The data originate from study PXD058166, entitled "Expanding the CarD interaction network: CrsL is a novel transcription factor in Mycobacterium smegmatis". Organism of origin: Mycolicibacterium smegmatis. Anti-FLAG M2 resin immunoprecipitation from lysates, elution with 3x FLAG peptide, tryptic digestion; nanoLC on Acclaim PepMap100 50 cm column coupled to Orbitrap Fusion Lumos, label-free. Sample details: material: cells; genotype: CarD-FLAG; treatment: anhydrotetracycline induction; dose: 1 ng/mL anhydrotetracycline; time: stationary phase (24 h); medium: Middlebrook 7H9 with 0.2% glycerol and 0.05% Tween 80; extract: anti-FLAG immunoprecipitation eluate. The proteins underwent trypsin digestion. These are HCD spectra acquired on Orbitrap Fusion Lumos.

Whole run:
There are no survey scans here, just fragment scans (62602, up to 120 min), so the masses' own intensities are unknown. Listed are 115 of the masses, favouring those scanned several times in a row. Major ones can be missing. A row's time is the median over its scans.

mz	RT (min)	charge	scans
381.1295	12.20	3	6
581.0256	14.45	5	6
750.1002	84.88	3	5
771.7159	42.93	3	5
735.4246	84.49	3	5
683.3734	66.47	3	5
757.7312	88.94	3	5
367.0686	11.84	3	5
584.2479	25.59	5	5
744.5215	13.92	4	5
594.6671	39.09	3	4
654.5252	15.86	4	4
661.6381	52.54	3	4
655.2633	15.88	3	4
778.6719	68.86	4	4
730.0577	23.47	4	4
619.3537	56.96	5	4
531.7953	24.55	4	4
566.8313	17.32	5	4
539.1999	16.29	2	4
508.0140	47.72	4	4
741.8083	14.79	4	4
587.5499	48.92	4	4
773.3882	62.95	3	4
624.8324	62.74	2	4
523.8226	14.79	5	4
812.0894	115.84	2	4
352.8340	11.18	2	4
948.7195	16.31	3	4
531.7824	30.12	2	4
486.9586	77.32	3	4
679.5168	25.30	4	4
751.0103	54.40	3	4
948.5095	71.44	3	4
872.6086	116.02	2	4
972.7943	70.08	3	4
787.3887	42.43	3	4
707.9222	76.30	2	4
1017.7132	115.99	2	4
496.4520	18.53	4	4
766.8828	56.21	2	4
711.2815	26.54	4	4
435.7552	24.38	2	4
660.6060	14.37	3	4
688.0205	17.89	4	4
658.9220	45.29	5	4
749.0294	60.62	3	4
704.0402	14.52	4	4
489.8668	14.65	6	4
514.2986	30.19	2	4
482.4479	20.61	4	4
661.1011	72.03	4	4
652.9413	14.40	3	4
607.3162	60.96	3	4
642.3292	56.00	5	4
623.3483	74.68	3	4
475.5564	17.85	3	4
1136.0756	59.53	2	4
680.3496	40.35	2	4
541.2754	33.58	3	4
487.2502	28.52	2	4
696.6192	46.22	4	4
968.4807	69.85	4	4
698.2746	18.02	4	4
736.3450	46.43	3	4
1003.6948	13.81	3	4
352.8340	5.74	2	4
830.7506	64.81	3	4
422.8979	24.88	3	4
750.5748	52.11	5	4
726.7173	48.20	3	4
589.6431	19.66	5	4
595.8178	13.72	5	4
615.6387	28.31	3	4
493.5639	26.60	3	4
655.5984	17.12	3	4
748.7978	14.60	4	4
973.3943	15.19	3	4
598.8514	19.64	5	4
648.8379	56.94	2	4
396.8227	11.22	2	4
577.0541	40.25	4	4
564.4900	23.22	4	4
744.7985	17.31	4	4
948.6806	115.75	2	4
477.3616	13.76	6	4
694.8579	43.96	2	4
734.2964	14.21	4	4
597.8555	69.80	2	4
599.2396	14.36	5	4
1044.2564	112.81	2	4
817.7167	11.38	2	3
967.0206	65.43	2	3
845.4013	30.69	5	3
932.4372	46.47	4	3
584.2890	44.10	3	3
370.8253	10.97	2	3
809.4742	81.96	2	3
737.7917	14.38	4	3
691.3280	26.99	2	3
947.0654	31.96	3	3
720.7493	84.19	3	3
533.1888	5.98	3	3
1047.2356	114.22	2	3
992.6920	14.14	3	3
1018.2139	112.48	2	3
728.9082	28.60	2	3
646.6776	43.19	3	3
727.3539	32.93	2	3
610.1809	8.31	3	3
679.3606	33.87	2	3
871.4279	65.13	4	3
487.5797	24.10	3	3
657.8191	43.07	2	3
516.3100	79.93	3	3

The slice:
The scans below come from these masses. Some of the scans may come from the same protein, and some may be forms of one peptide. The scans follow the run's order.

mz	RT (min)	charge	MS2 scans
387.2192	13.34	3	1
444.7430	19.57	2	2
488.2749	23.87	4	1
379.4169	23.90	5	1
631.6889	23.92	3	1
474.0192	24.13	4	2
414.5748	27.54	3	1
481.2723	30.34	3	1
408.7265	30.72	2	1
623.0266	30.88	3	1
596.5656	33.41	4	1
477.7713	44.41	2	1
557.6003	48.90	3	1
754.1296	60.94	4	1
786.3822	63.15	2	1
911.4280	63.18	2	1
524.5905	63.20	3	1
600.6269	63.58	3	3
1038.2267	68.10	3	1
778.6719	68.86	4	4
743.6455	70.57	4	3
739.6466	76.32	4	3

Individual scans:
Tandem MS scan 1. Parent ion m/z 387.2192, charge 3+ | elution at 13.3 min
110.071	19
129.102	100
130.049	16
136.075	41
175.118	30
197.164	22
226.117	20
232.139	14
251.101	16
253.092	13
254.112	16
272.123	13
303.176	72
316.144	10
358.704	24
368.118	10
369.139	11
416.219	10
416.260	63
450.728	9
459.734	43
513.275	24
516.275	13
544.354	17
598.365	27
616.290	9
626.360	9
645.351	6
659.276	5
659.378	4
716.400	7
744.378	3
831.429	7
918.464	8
Ion assignments: y1 (175.118); y2 (232.139); y3 (303.176); y7 2+ (358.704); y8 2+ (416.219); y4 (416.260); y9-H2O 2+ (450.728); y9 2+ (459.734); y10 2+ (516.275); y5 (544.354); b6 (616.290); y6 (659.378); y7 (716.400); y8 (831.429); y9 (918.464)
Leading candidate: KISDGDKLAGR, 0.99
From: DNA-directed RNA polymerase subunit beta (rpoB, P60281)

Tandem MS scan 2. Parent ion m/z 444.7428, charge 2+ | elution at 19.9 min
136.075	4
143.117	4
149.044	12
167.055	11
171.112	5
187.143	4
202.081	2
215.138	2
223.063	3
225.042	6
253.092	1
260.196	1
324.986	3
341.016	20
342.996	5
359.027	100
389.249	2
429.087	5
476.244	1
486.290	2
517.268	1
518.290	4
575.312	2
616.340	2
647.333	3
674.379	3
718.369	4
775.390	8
Ion assignments: a2 (143.117); b2 (171.112); y3 (389.249); y4 (518.290); y5 (647.333); y6 (718.369); y7 (775.390)
Leading candidate: LGAEEITR, 0.90
From: DNA-directed RNA polymerase subunit beta (rpoB, P60281)

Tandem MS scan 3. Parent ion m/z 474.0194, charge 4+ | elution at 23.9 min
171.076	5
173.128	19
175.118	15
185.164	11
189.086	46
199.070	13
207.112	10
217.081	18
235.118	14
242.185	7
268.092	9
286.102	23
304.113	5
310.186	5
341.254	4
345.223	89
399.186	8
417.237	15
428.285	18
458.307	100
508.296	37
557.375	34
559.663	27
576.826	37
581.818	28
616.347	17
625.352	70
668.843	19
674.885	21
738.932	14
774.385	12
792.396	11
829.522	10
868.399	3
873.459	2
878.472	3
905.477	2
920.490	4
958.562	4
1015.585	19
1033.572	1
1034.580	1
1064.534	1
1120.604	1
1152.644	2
Ion assignments: y1 (175.118); a2 (189.086); b2-H2O (199.070); b2 (217.081); int. PH (235.118); int. LK (242.185); b3-H2O (286.102); b3 (304.113); int. LKV (341.254); y3 (345.223); b4-H2O (399.186); y12 3+ (417.237); int. SLKV (428.285); y4 (458.307); y10 2+ (508.296); y5 (557.375); y16 3+ (559.663); y11 2+ (576.826); y12-H2O 2+ (616.347); y12 2+ (625.352); b13 2+ (668.843); y13 2+ (674.885); y14 2+ (738.932); y8 (829.522); b8 (878.472); y9 (958.562); y10 (1015.585); b10 (1064.534); y11 (1152.644)
Leading candidate: DTSLKVPHGESGKVIGIR, 0.99
From: DNA-directed RNA polymerase subunit beta (rpoB, P60281)

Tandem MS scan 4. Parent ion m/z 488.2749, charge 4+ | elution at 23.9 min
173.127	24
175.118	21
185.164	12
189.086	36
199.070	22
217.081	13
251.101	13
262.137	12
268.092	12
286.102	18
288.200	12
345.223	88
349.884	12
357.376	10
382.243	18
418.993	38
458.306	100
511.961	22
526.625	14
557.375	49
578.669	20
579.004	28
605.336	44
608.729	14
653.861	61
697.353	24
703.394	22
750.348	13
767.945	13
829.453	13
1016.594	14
Ion assignments: y1 (175.118); a2 (189.086); b2-H2O (199.070); b2 (217.081); b3-H2O (286.102); y2 (288.200); y3 (345.223); y4 (458.306); y14 3+ (511.961); y5 (557.375); y16 3+ (578.669); y16 3+ iso1 (579.004); y11 2+ (605.336); y12 2+ (653.861); b13 2+ (697.353); y13 2+ (703.394)
Leading candidate: DTSLKVPH[Carbamidomethyl]GESGKVIGIR, 0.50; alternatively DTSLKVPHGESGK[Carbamidomethyl]VIGIR, 0.15; alternatively DTSLKVPHGE[Carbamidomethyl]SGKVIGIR, 0.05
These differ only in where the modification sits.
From: DNA-directed RNA polymerase subunit beta (rpoB, P60281), if the peptide is right

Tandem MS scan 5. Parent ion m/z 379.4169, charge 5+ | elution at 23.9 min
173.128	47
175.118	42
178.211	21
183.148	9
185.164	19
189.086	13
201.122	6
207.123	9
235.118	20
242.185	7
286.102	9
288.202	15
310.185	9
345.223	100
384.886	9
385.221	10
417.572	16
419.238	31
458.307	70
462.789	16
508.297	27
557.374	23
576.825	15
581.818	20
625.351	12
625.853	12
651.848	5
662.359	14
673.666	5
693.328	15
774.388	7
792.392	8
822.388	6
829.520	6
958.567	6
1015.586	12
The same neutral mass as scan 3, at another charge and at about the same time. The peaks in common include scan 3's y4, y5, y8, y9, y10, y10 2+, y11 2+ and y12 2+.
Ion assignments: int. SL-CO (173.128); y1 (175.118); a2 (189.086); int. SL (201.122); int. PH-CO (207.123); int. PH (235.118); int. LK (242.185); b3-H2O (286.102); y2 (288.202); y3 (345.223); y11 3+ (384.886); y11 3+ iso1 (385.221); y4 (458.307); y10 2+ (508.297); y5 (557.374); y11 2+ (576.825); y12 2+ (625.351); y12 2+ iso1 (625.853); y8 (829.520); y9 (958.567); y10 (1015.586)
Leading candidate: DTSLKVPHGESGKVIGIR, 0.99
From: DNA-directed RNA polymerase subunit beta (rpoB, P60281)

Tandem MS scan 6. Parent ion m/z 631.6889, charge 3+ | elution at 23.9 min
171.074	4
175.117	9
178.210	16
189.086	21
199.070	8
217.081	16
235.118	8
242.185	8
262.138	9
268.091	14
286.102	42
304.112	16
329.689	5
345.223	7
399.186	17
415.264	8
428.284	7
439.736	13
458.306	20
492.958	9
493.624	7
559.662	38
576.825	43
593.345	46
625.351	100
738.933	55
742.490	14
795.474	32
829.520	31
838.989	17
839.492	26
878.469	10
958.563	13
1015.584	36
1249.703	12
Same neutral mass as scan 5, in a different charge state and at about the same time. Shared peaks include that scan's y1, y3, y4, y8, y9, y10, y11 2+ and y12 2+.
Ion assignments: y1 (175.117); a2 (189.086); b2-H2O (199.070); b2 (217.081); int. PH (235.118); int. LK (242.185); b3-H2O (286.102); b3 (304.112); y3 (345.223); b4-H2O (399.186); y8 2+ (415.264); int. SLKV (428.284); b8 2+ (439.736); y4 (458.306); y16 3+ (559.662); y11 2+ (576.825); y17 3+ (593.345); y12 2+ (625.351); y14 2+ (738.933); y7 (742.490); y15 2+ (795.474); y8 (829.520); y16 2+ (838.989); y16 2+ iso1 (839.492); b8 (878.469); y9 (958.563); y10 (1015.584); y12 (1249.703)
Leading candidate: DTSLKVPHGESGKVIGIR, 0.99
From: DNA-directed RNA polymerase subunit beta (rpoB, P60281)

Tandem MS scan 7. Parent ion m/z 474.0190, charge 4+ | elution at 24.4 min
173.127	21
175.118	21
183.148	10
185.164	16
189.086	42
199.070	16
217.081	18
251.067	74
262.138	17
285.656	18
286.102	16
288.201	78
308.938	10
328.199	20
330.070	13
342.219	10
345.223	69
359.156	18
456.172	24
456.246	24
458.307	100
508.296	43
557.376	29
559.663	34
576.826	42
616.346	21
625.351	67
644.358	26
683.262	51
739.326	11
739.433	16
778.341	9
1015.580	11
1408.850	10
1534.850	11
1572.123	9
The same neutral mass as scan 5, in a different charge state. Recurring here: scan 5's y2, y3, y4, y5, y10, y10 2+, y11 2+ and y12 2+.
Ion assignments: y1 (175.118); a2 (189.086); b2-H2O (199.070); b2 (217.081); b3-H2O (286.102); y2 (288.201); y3-NH3 (328.199); y3 (345.223); y4 (458.307); y10 2+ (508.296); y5 (557.376); y16 3+ (559.663); y11 2+ (576.826); y12-H2O 2+ (616.346); y12 2+ (625.351); b6 (644.358); y10 (1015.580)
Leading candidate: DTSLKVPHGESGKVIGIR, 0.99
From: DNA-directed RNA polymerase subunit beta (rpoB, P60281)

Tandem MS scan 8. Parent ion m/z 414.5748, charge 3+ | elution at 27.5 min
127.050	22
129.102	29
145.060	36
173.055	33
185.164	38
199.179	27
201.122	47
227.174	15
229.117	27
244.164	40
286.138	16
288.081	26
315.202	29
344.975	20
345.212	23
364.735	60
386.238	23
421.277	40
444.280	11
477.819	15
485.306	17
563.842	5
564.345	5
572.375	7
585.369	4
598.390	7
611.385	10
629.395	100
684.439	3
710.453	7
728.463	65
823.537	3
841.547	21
Ion assignments: y1-H2O (129.102); a2 (145.060); b2 (173.055); int. IL-CO (199.179); int. VT (201.122); int. IL (227.174); int. DI (229.117); y2 (244.164); int. GDI (286.138); b3 (288.081); y6 2+ (315.202); y3 (345.212); y7 2+ (364.735); int. GKVT (386.238); y8 2+ (421.277); y4 (444.280); y9 2+ (477.819); y11 2+ (563.842); y11 2+ iso1 (564.345); y5 (572.375); y6-H2O (611.385); y6 (629.395); y7-H2O (710.453); y7 (728.463); y8-H2O (823.537); y8 (841.547)
Leading candidate: DGDILVGKVTPK, 0.99
From: DNA-directed RNA polymerase subunit beta (rpoB, P60281)

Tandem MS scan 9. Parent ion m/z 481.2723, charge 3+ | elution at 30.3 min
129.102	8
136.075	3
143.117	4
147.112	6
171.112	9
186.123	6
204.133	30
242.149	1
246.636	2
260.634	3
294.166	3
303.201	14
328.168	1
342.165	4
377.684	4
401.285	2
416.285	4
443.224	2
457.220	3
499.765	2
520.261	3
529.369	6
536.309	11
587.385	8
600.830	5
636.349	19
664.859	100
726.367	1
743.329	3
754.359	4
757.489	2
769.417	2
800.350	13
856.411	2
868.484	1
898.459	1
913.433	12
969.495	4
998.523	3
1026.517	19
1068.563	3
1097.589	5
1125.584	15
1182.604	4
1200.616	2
Ion assignments: y1-H2O (129.102); a2 (143.117); y1 (147.112); b2 (171.112); y2-H2O (186.123); y2 (204.133); b3 (242.149); y3 (303.201); y4 (416.285); b9 2+ (457.220); y5 (529.369); y10 2+ (536.309); y11 2+ (600.830); y12 2+ (636.349); y13 2+ (664.859); b9 (913.433); a10 (998.523); b10 (1026.517)
Leading candidate: IGAEVRDGDILVGK, 0.99
From: DNA-directed RNA polymerase subunit beta (rpoB, P60281)
Apparently also in the isolation window: RHPEYAVSVLLR (3+), giving b2 (294.166); y3 (401.285); b4 (520.261); y5 (587.385); b6 (754.359); y7 (757.489)

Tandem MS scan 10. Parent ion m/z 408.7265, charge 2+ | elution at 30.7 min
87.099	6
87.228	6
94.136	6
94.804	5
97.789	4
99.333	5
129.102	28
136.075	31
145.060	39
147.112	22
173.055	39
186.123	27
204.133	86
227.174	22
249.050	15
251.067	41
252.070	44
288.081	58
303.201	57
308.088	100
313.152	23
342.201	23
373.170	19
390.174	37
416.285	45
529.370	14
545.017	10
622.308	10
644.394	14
Compared with scan 8, this peptide measures about 425.26 Da lighter. Shared peaks include scan 8's b2 and b3. Shifted by that mass: that scan's y5 to 147.112 (y1 here), y6 to 204.133 (y2 here), y7 to 303.201 (y3 here), y8 to 416.285 (y4 here).
Ion assignments: y1-H2O (129.102); a2 (145.060); y1 (147.112); b2 (173.055); y2-H2O (186.123); y2 (204.133); int. IL (227.174); b3 (288.081); y3 (303.201); int. DIL (342.201); y4 (416.285); y5 (529.370); y6 (644.394)
Leading candidate: DGDILVGK, 0.99
From: DNA-directed RNA polymerase subunit beta (rpoB, P60281)

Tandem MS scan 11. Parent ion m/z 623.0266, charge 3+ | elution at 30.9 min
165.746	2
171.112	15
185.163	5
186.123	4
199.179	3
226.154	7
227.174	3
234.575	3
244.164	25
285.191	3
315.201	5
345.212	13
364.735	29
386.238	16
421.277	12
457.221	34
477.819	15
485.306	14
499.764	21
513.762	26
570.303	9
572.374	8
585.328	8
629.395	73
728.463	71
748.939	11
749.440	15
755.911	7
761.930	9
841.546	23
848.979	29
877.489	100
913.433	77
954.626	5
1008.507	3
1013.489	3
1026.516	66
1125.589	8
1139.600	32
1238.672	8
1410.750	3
Compared with scan 9, the neutral mass is about 425.26 Da heavier. Recurring here: scan 9's b2, b9, b9 2+ and b10. Shifted by that mass: that scan's y1 to 572.374 (y5 here), y2 to 629.395 (y6 here), y3 to 728.463 (y7 here), y4 to 841.546 (y8 here), y5 to 954.626 (y9 here).
Ion assignments: b2 (171.112); int. GK (186.123); int. IL-CO (199.179); y2-H2O (226.154); int. IL (227.174); y2 (244.164); int. VGK (285.191); y6 2+ (315.201); y3 (345.212); y7 2+ (364.735); int. GKVT (386.238); y8 2+ (421.277); b9 2+ (457.221); y9 2+ (477.819); b10 2+ (513.762); b11 2+ (570.303); y5 (572.374); y17 3+ (585.328); y6 (629.395); y7 (728.463); y14 2+ (748.939); y14 2+ iso1 (749.440); b15 2+ (761.930); y8 (841.546); y16 2+ (848.979); y17 2+ (877.489); b9 (913.433); y9 (954.626); b10-H2O (1008.507); b10 (1026.516); b11 (1139.600); b12 (1238.672)
Leading candidate: IGAEVRDGDILVGKVTPK, 0.99
From: DNA-directed RNA polymerase subunit beta (rpoB, P60281)

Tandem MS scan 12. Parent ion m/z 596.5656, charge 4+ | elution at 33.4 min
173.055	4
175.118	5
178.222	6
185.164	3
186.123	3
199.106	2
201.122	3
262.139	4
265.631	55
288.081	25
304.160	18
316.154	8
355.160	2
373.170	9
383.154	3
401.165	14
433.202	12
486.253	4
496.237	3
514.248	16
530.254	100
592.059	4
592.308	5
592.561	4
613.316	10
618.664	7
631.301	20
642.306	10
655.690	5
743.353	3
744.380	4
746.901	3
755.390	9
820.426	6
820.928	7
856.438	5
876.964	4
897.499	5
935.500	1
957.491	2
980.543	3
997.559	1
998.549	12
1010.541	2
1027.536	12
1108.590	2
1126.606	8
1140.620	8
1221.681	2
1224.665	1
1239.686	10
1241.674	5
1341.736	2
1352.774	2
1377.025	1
Relative to scan 8, the neutral mass is about 1141.53 Da heavier. Recurring here: scan 8's b2 and b3. Shifted by that mass, divided by the ion's charge: scan 8's y7 2+ to 935.500 (y17 2+ here).
Ion assignments: b2 (173.055); y1 (175.118); int. GK (186.123); int. TP (199.106); int. VT (201.122); y4 2+ (265.631); b3 (288.081); y2 (304.160); y5 2+ (316.154); a4 (373.170); b4-H2O (383.154); b4 (401.165); y3 (433.202); a5 (486.253); b5-H2O (496.237); b5 (514.248); y4 (530.254); parent-H2O 4+ (592.059); parent-NH3 4+ (592.308); parent-NH3 4+ iso1 (592.561); b6 (613.316); b18 3+ (618.664); y5 (631.301); int. PKGETE (642.306); y6 (744.380); b15-H2O 2+ (746.901); b16 2+ (820.426); b16 2+ iso1 (820.928); b17 2+ (876.964); b9 (897.499); y17 2+ (935.500); b10-H2O (980.543); b10 (998.549)
Leading candidate: DGDILVGKVTPKGETELTPEER, 0.99
From: DNA-directed RNA polymerase subunit beta (rpoB, P60281)

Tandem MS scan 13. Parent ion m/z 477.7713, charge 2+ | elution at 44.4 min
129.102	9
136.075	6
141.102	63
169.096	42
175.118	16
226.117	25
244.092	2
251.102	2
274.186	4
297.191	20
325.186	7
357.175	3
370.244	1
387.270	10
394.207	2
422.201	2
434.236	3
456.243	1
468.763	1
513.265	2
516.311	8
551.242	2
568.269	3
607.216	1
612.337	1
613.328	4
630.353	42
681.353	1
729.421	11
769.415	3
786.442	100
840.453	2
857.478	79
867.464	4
Ion assignments: a2 (141.102); b2 (169.096); y1 (175.118); b3 (226.117); int. NE (244.092); y2 (274.186); a4 (297.191); b4 (325.186); int. NEL (357.175); y3-NH3 (370.244); y3 (387.270); b5-NH3 (422.201); int. VNEL (456.243); parent-H2O 2+ (468.763); y4 (516.311); b6-NH3 (551.242); b6 (568.269); y5-H2O (612.337); y5-NH3 (613.328); y5 (630.353); b7 (681.353); y6 (729.421); y7-NH3 (769.415); y7 (786.442); y8-NH3 (840.453); y8 (857.478)
Leading candidate: PAGVNELVR, 0.99
From: DNA-directed RNA polymerase subunit beta (rpoB, P60281)

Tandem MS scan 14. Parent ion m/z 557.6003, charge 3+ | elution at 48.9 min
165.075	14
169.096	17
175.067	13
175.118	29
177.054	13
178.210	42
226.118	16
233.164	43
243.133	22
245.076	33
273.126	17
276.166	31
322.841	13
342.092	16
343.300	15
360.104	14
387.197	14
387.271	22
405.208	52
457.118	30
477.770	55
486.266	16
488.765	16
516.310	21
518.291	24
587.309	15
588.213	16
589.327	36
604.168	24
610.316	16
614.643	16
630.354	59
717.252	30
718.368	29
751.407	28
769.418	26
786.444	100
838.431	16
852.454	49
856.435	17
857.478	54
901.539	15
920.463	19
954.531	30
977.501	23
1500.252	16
Relative to scan 13, the neutral mass is about 716.25 Da heavier. Recurring here: that scan's y1, y3, y4, y5, y7 and y8.
Ion assignments: int. PA (169.096); y1 (175.118); int. PAG (226.118); int. EL (243.133); b2 (245.076); b3-H2O (342.092); b3 (360.104); y3 (387.271); b4-H2O (457.118); y9 2+ (477.770); y4 (516.310); b5 (604.168); y5 (630.354); b6 (717.252); y7-NH3 (769.418); y7 (786.444); y8 (857.478); y9 (954.531)
Leading candidate: EDDDELPAGVNELVR, 0.99
From: DNA-directed RNA polymerase subunit beta (rpoB, P60281)
Apparently also in the isolation window: M[Oxidation]IFKVGDTVVYPHHGAALIEAIETR (5+), giving y2 (276.166); y3 (405.208); y4 (518.291); y5 (589.327); y6 (718.368)

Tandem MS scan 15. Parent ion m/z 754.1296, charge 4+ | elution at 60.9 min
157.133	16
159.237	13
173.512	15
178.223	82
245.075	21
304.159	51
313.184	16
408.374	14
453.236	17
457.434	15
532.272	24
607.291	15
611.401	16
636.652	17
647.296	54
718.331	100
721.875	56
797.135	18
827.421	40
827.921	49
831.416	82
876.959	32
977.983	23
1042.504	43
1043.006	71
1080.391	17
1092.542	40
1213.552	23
Ion assignments: int. DE (245.075); y2 (304.159); y4 (532.272); y5 (647.296); y6 (718.331); b13 2+ (721.875); b15 2+ (827.421); b15 2+ iso1 (827.921); y7 (831.416); b16 2+ (876.959); b18 2+ (977.983); b19 2+ (1042.504); b19 2+ iso1 (1043.006)
Leading candidate: DTKLGAEEITRDIPNVSDEVLADLDER, 0.90
From: DNA-directed RNA polymerase subunit beta (rpoB, P60281)

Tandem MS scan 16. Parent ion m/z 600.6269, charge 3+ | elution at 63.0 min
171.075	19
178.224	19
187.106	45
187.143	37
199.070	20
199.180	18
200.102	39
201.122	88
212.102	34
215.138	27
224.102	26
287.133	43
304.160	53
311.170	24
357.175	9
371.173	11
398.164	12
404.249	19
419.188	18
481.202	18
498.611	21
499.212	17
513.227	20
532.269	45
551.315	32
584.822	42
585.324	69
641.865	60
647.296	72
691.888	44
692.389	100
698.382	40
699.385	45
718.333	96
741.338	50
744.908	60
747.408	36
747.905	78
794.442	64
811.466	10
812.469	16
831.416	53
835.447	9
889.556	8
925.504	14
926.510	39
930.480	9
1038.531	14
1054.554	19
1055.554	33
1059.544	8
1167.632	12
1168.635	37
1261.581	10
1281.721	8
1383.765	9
Compared with scan 15, the neutral mass is about 1213.63 Da lighter. Recurring here: scan 15's y2, y4, y5, y6 and y7.
Ion assignments: a2 (201.122); y2-NH3 (287.133); y2 (304.160); int. PNV (311.170); y3 (419.188); int. PNVSD (513.227); y4 (532.269); y5 (647.296); y6 (718.333); b7 (741.338); y7 (831.416); y8 (930.480); y11 (1261.581)
Leading candidate: DIPNVSDEVLADLDER, 0.99
From: DNA-directed RNA polymerase subunit beta (rpoB, P60281)
Apparently also in the isolation window: ESAQTLLENLFFKEK (3+), giving y3 (404.249); y4 (551.315); y5 (698.382); y6 (811.466); y7 (925.504); y8 (1054.554); y9 (1167.632)

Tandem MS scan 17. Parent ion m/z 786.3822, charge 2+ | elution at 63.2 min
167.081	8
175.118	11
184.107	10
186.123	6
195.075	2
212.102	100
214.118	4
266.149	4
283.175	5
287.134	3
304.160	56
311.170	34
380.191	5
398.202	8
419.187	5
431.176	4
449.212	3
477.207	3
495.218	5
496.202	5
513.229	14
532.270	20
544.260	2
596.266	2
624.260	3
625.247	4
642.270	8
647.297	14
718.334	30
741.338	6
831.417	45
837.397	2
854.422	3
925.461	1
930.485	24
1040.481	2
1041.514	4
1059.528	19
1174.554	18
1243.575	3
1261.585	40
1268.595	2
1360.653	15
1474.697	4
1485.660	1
Compared with scan 16, this peptide measures about 228.11 Da lighter. Shared peaks include that scan's y2, y3, y4, y5, y6, y7, y8 and y11. Moved by the same mass: that scan's b7 to 513.229 (b5 here).
Ion assignments: y1 (175.118); a2 (184.107); int. NV-CO (186.123); b2-NH3 (195.075); b2 (212.102); int. NV (214.118); a3 (283.175); y2-NH3 (287.134); y2 (304.160); b3 (311.170); b4-H2O (380.191); b4 (398.202); y3 (419.187); int. VSDE (431.176); b5-H2O (495.218); b5-NH3 (496.202); b5 (513.229); y4 (532.270); b6-H2O (624.260); b6-NH3 (625.247); b6 (642.270); y5 (647.297); y6 (718.334); b7 (741.338); y7 (831.417); b8-NH3 (837.397); b8 (854.422); b9 (925.461); y8 (930.485); b10 (1040.481); y9-H2O (1041.514); y9 (1059.528); y10 (1174.554); y11-H2O (1243.575); y11 (1261.585); b12 (1268.595); y12 (1360.653); y13 (1474.697)
Leading candidate: PNVSDEVLADLDER, 0.99
From: DNA-directed RNA polymerase subunit beta (rpoB, P60281)

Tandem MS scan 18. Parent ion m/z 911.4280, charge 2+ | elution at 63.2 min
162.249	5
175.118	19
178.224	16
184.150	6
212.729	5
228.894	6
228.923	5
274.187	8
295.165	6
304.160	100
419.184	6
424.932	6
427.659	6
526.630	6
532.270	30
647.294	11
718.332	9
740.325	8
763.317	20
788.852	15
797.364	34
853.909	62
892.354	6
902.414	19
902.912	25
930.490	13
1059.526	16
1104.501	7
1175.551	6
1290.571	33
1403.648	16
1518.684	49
Ion assignments: none made
Leading candidate: no reliable match

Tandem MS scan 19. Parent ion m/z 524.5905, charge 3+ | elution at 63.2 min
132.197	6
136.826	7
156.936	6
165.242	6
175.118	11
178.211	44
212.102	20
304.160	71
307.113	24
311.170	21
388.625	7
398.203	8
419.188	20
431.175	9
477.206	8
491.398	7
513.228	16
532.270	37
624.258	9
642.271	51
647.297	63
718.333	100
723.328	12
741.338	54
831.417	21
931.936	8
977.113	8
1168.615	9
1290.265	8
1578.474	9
Same neutral mass as scan 17, in a different charge state and at about the same time. Recurring here: scan 17's b7, y1, y2, y3, y4, y5, y6 and y7.
Ion assignments: y1 (175.118); b2 (212.102); y2 (304.160); b3 (311.170); b4 (398.203); y3 (419.188); int. VSDE (431.175); b5 (513.228); y4 (532.270); b6-H2O (624.258); b6 (642.271); y5 (647.297); y6 (718.333); b7-H2O (723.328); b7 (741.338); y7 (831.417)
Leading candidate: PNVSDEVLADLDER, 0.99
From: DNA-directed RNA polymerase subunit beta (rpoB, P60281)

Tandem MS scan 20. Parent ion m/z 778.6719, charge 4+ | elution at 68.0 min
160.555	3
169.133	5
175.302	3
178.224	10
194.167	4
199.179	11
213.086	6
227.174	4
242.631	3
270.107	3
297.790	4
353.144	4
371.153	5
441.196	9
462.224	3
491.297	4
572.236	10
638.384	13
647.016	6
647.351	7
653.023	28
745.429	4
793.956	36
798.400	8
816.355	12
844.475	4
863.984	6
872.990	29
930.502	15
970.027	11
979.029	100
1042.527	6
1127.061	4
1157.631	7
Ion assignments: a2 (199.179); int. PD (213.086); b2 (227.174); int. PDG (270.107); int. PDGT (371.153); int. PVED (441.196); int. PVEDM (572.236); y11 2+ (638.384); y18 3+ (653.023); y13 2+ (745.429); y14 2+ (793.956); b7 (798.400); y15 2+ (844.475); y16-H2O 2+ (863.984); y16 2+ (872.990); y17 2+ (930.502); y18-H2O 2+ (970.027); y18 2+ (979.029); b9 (1042.527); y21 2+ (1157.631)
Leading candidate: ILPVEDMPFLPDGTPVDIILNTHGVPRR, 0.90
From: DNA-directed RNA polymerase subunit beta (rpoB, P60281)

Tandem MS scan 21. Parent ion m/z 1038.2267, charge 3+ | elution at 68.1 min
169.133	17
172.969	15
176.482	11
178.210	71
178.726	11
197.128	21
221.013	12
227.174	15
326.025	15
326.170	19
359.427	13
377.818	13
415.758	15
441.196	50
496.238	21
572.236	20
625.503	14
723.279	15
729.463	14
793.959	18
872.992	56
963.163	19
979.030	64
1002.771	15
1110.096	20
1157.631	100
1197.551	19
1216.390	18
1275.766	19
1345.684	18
Ion assignments: b2 (227.174); int. PVE (326.170); int. PVED (441.196); int. PVEDM (572.236); y14 2+ (793.959); y16 2+ (872.992); y18 2+ (979.030); y21 2+ (1157.631); y11 (1275.766)
Leading candidate: ILPVEDMPFLPDGTPVDIILNTHGVPRR as its M+1 isotope, 0.60
From: DNA-directed RNA polymerase subunit beta (rpoB, P60281), if the peptide is right

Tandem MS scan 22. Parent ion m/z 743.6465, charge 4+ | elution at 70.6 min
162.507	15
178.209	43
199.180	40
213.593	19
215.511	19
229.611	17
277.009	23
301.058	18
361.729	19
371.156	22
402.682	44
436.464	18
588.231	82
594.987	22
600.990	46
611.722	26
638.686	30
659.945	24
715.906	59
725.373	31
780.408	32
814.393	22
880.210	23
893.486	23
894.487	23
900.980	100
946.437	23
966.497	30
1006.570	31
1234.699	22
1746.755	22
Ion assignments: a2 (199.180); int. PDGT (371.156); int. PVEDM[Oxidation] (588.231); y17 3+ (600.990); y18 3+ (638.686); y13 2+ (715.906); y7 (780.408); b7 (814.393); y8 (893.486); y8 iso1 (894.487); y17 2+ (900.980); y9 (1006.570); y11 (1234.699)
Leading candidate: ILPVEDM[Oxidation]PFLPDGTPVDIILNTHGVPR, 0.90
From: DNA-directed RNA polymerase subunit beta (rpoB, P60281)

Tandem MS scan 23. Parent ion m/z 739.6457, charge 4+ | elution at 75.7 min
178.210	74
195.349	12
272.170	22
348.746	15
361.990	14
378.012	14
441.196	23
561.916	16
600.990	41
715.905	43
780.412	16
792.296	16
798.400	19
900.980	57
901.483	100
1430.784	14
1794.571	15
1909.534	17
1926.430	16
Relative to scan 22, this peptide measures about 16.00 Da lighter. Recurring here: that scan's y7, y13 2+, y17 2+ and y17 3+. Shifted by that mass: that scan's b7 to 798.400.
Ion assignments: y2 (272.170); int. PVED (441.196); y17 3+ (600.990); y13 2+ (715.905); y7 (780.412); b7 (798.400); y17 2+ (900.980); y17 2+ iso1 (901.483); y13 (1430.784)
Leading candidate: ILPVEDMPFLPDGTPVDIILNTHGVPR, 0.60
From: DNA-directed RNA polymerase subunit beta (rpoB, P60281), if the peptide is right

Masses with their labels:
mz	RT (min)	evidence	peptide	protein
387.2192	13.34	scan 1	KISDGDKLAGR	rpoB
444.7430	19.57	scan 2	LGAEEITR	rpoB
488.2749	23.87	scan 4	DTSLKVPH[Carbamidomethyl]GESGKVIGIR (only a guess)	rpoB, if the peptide is right
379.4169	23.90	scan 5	DTSLKVPHGESGKVIGIR	rpoB
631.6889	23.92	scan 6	DTSLKVPHGESGKVIGIR	rpoB
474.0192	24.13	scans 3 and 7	DTSLKVPHGESGKVIGIR	rpoB
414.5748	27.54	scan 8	DGDILVGKVTPK	rpoB
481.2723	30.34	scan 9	IGAEVRDGDILVGK	rpoB
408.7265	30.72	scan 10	DGDILVGK	rpoB
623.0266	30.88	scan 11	IGAEVRDGDILVGKVTPK	rpoB
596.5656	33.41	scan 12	DGDILVGKVTPKGETELTPEER	rpoB
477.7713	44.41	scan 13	PAGVNELVR	rpoB
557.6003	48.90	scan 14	EDDDELPAGVNELVR	rpoB
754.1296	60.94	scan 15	DTKLGAEEITRDIPNVSDEVLADLDER	rpoB
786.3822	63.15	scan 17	PNVSDEVLADLDER	rpoB
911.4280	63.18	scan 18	not assigned	-
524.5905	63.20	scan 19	PNVSDEVLADLDER	rpoB
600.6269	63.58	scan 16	DIPNVSDEVLADLDER	rpoB
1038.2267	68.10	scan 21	ILPVEDMPFLPDGTPVDIILNTHGVPRR as its M+1 isotope (uncertain)	rpoB, if the peptide is right
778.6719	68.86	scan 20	ILPVEDMPFLPDGTPVDIILNTHGVPRR	rpoB
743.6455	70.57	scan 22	ILPVEDM[Oxidation]PFLPDGTPVDIILNTHGVPR	rpoB
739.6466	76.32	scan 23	ILPVEDMPFLPDGTPVDIILNTHGVPR (uncertain)	rpoB, if the peptide is right

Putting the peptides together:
- Scans 1, 2, 3, 5, 6, 7, 8, 9, 10, 11, 12, 13, 14, 15, 16, 17, 19, 20 and 22: 15 peptides of DNA-directed RNA polymerase subunit beta (rpoB, P60281). These scans cover residues 752-778, 783-810, 825-842, 847-861, 869-879 and 889-916 of its 1169 residues. Scans 4, 21 and 23 may belong here too.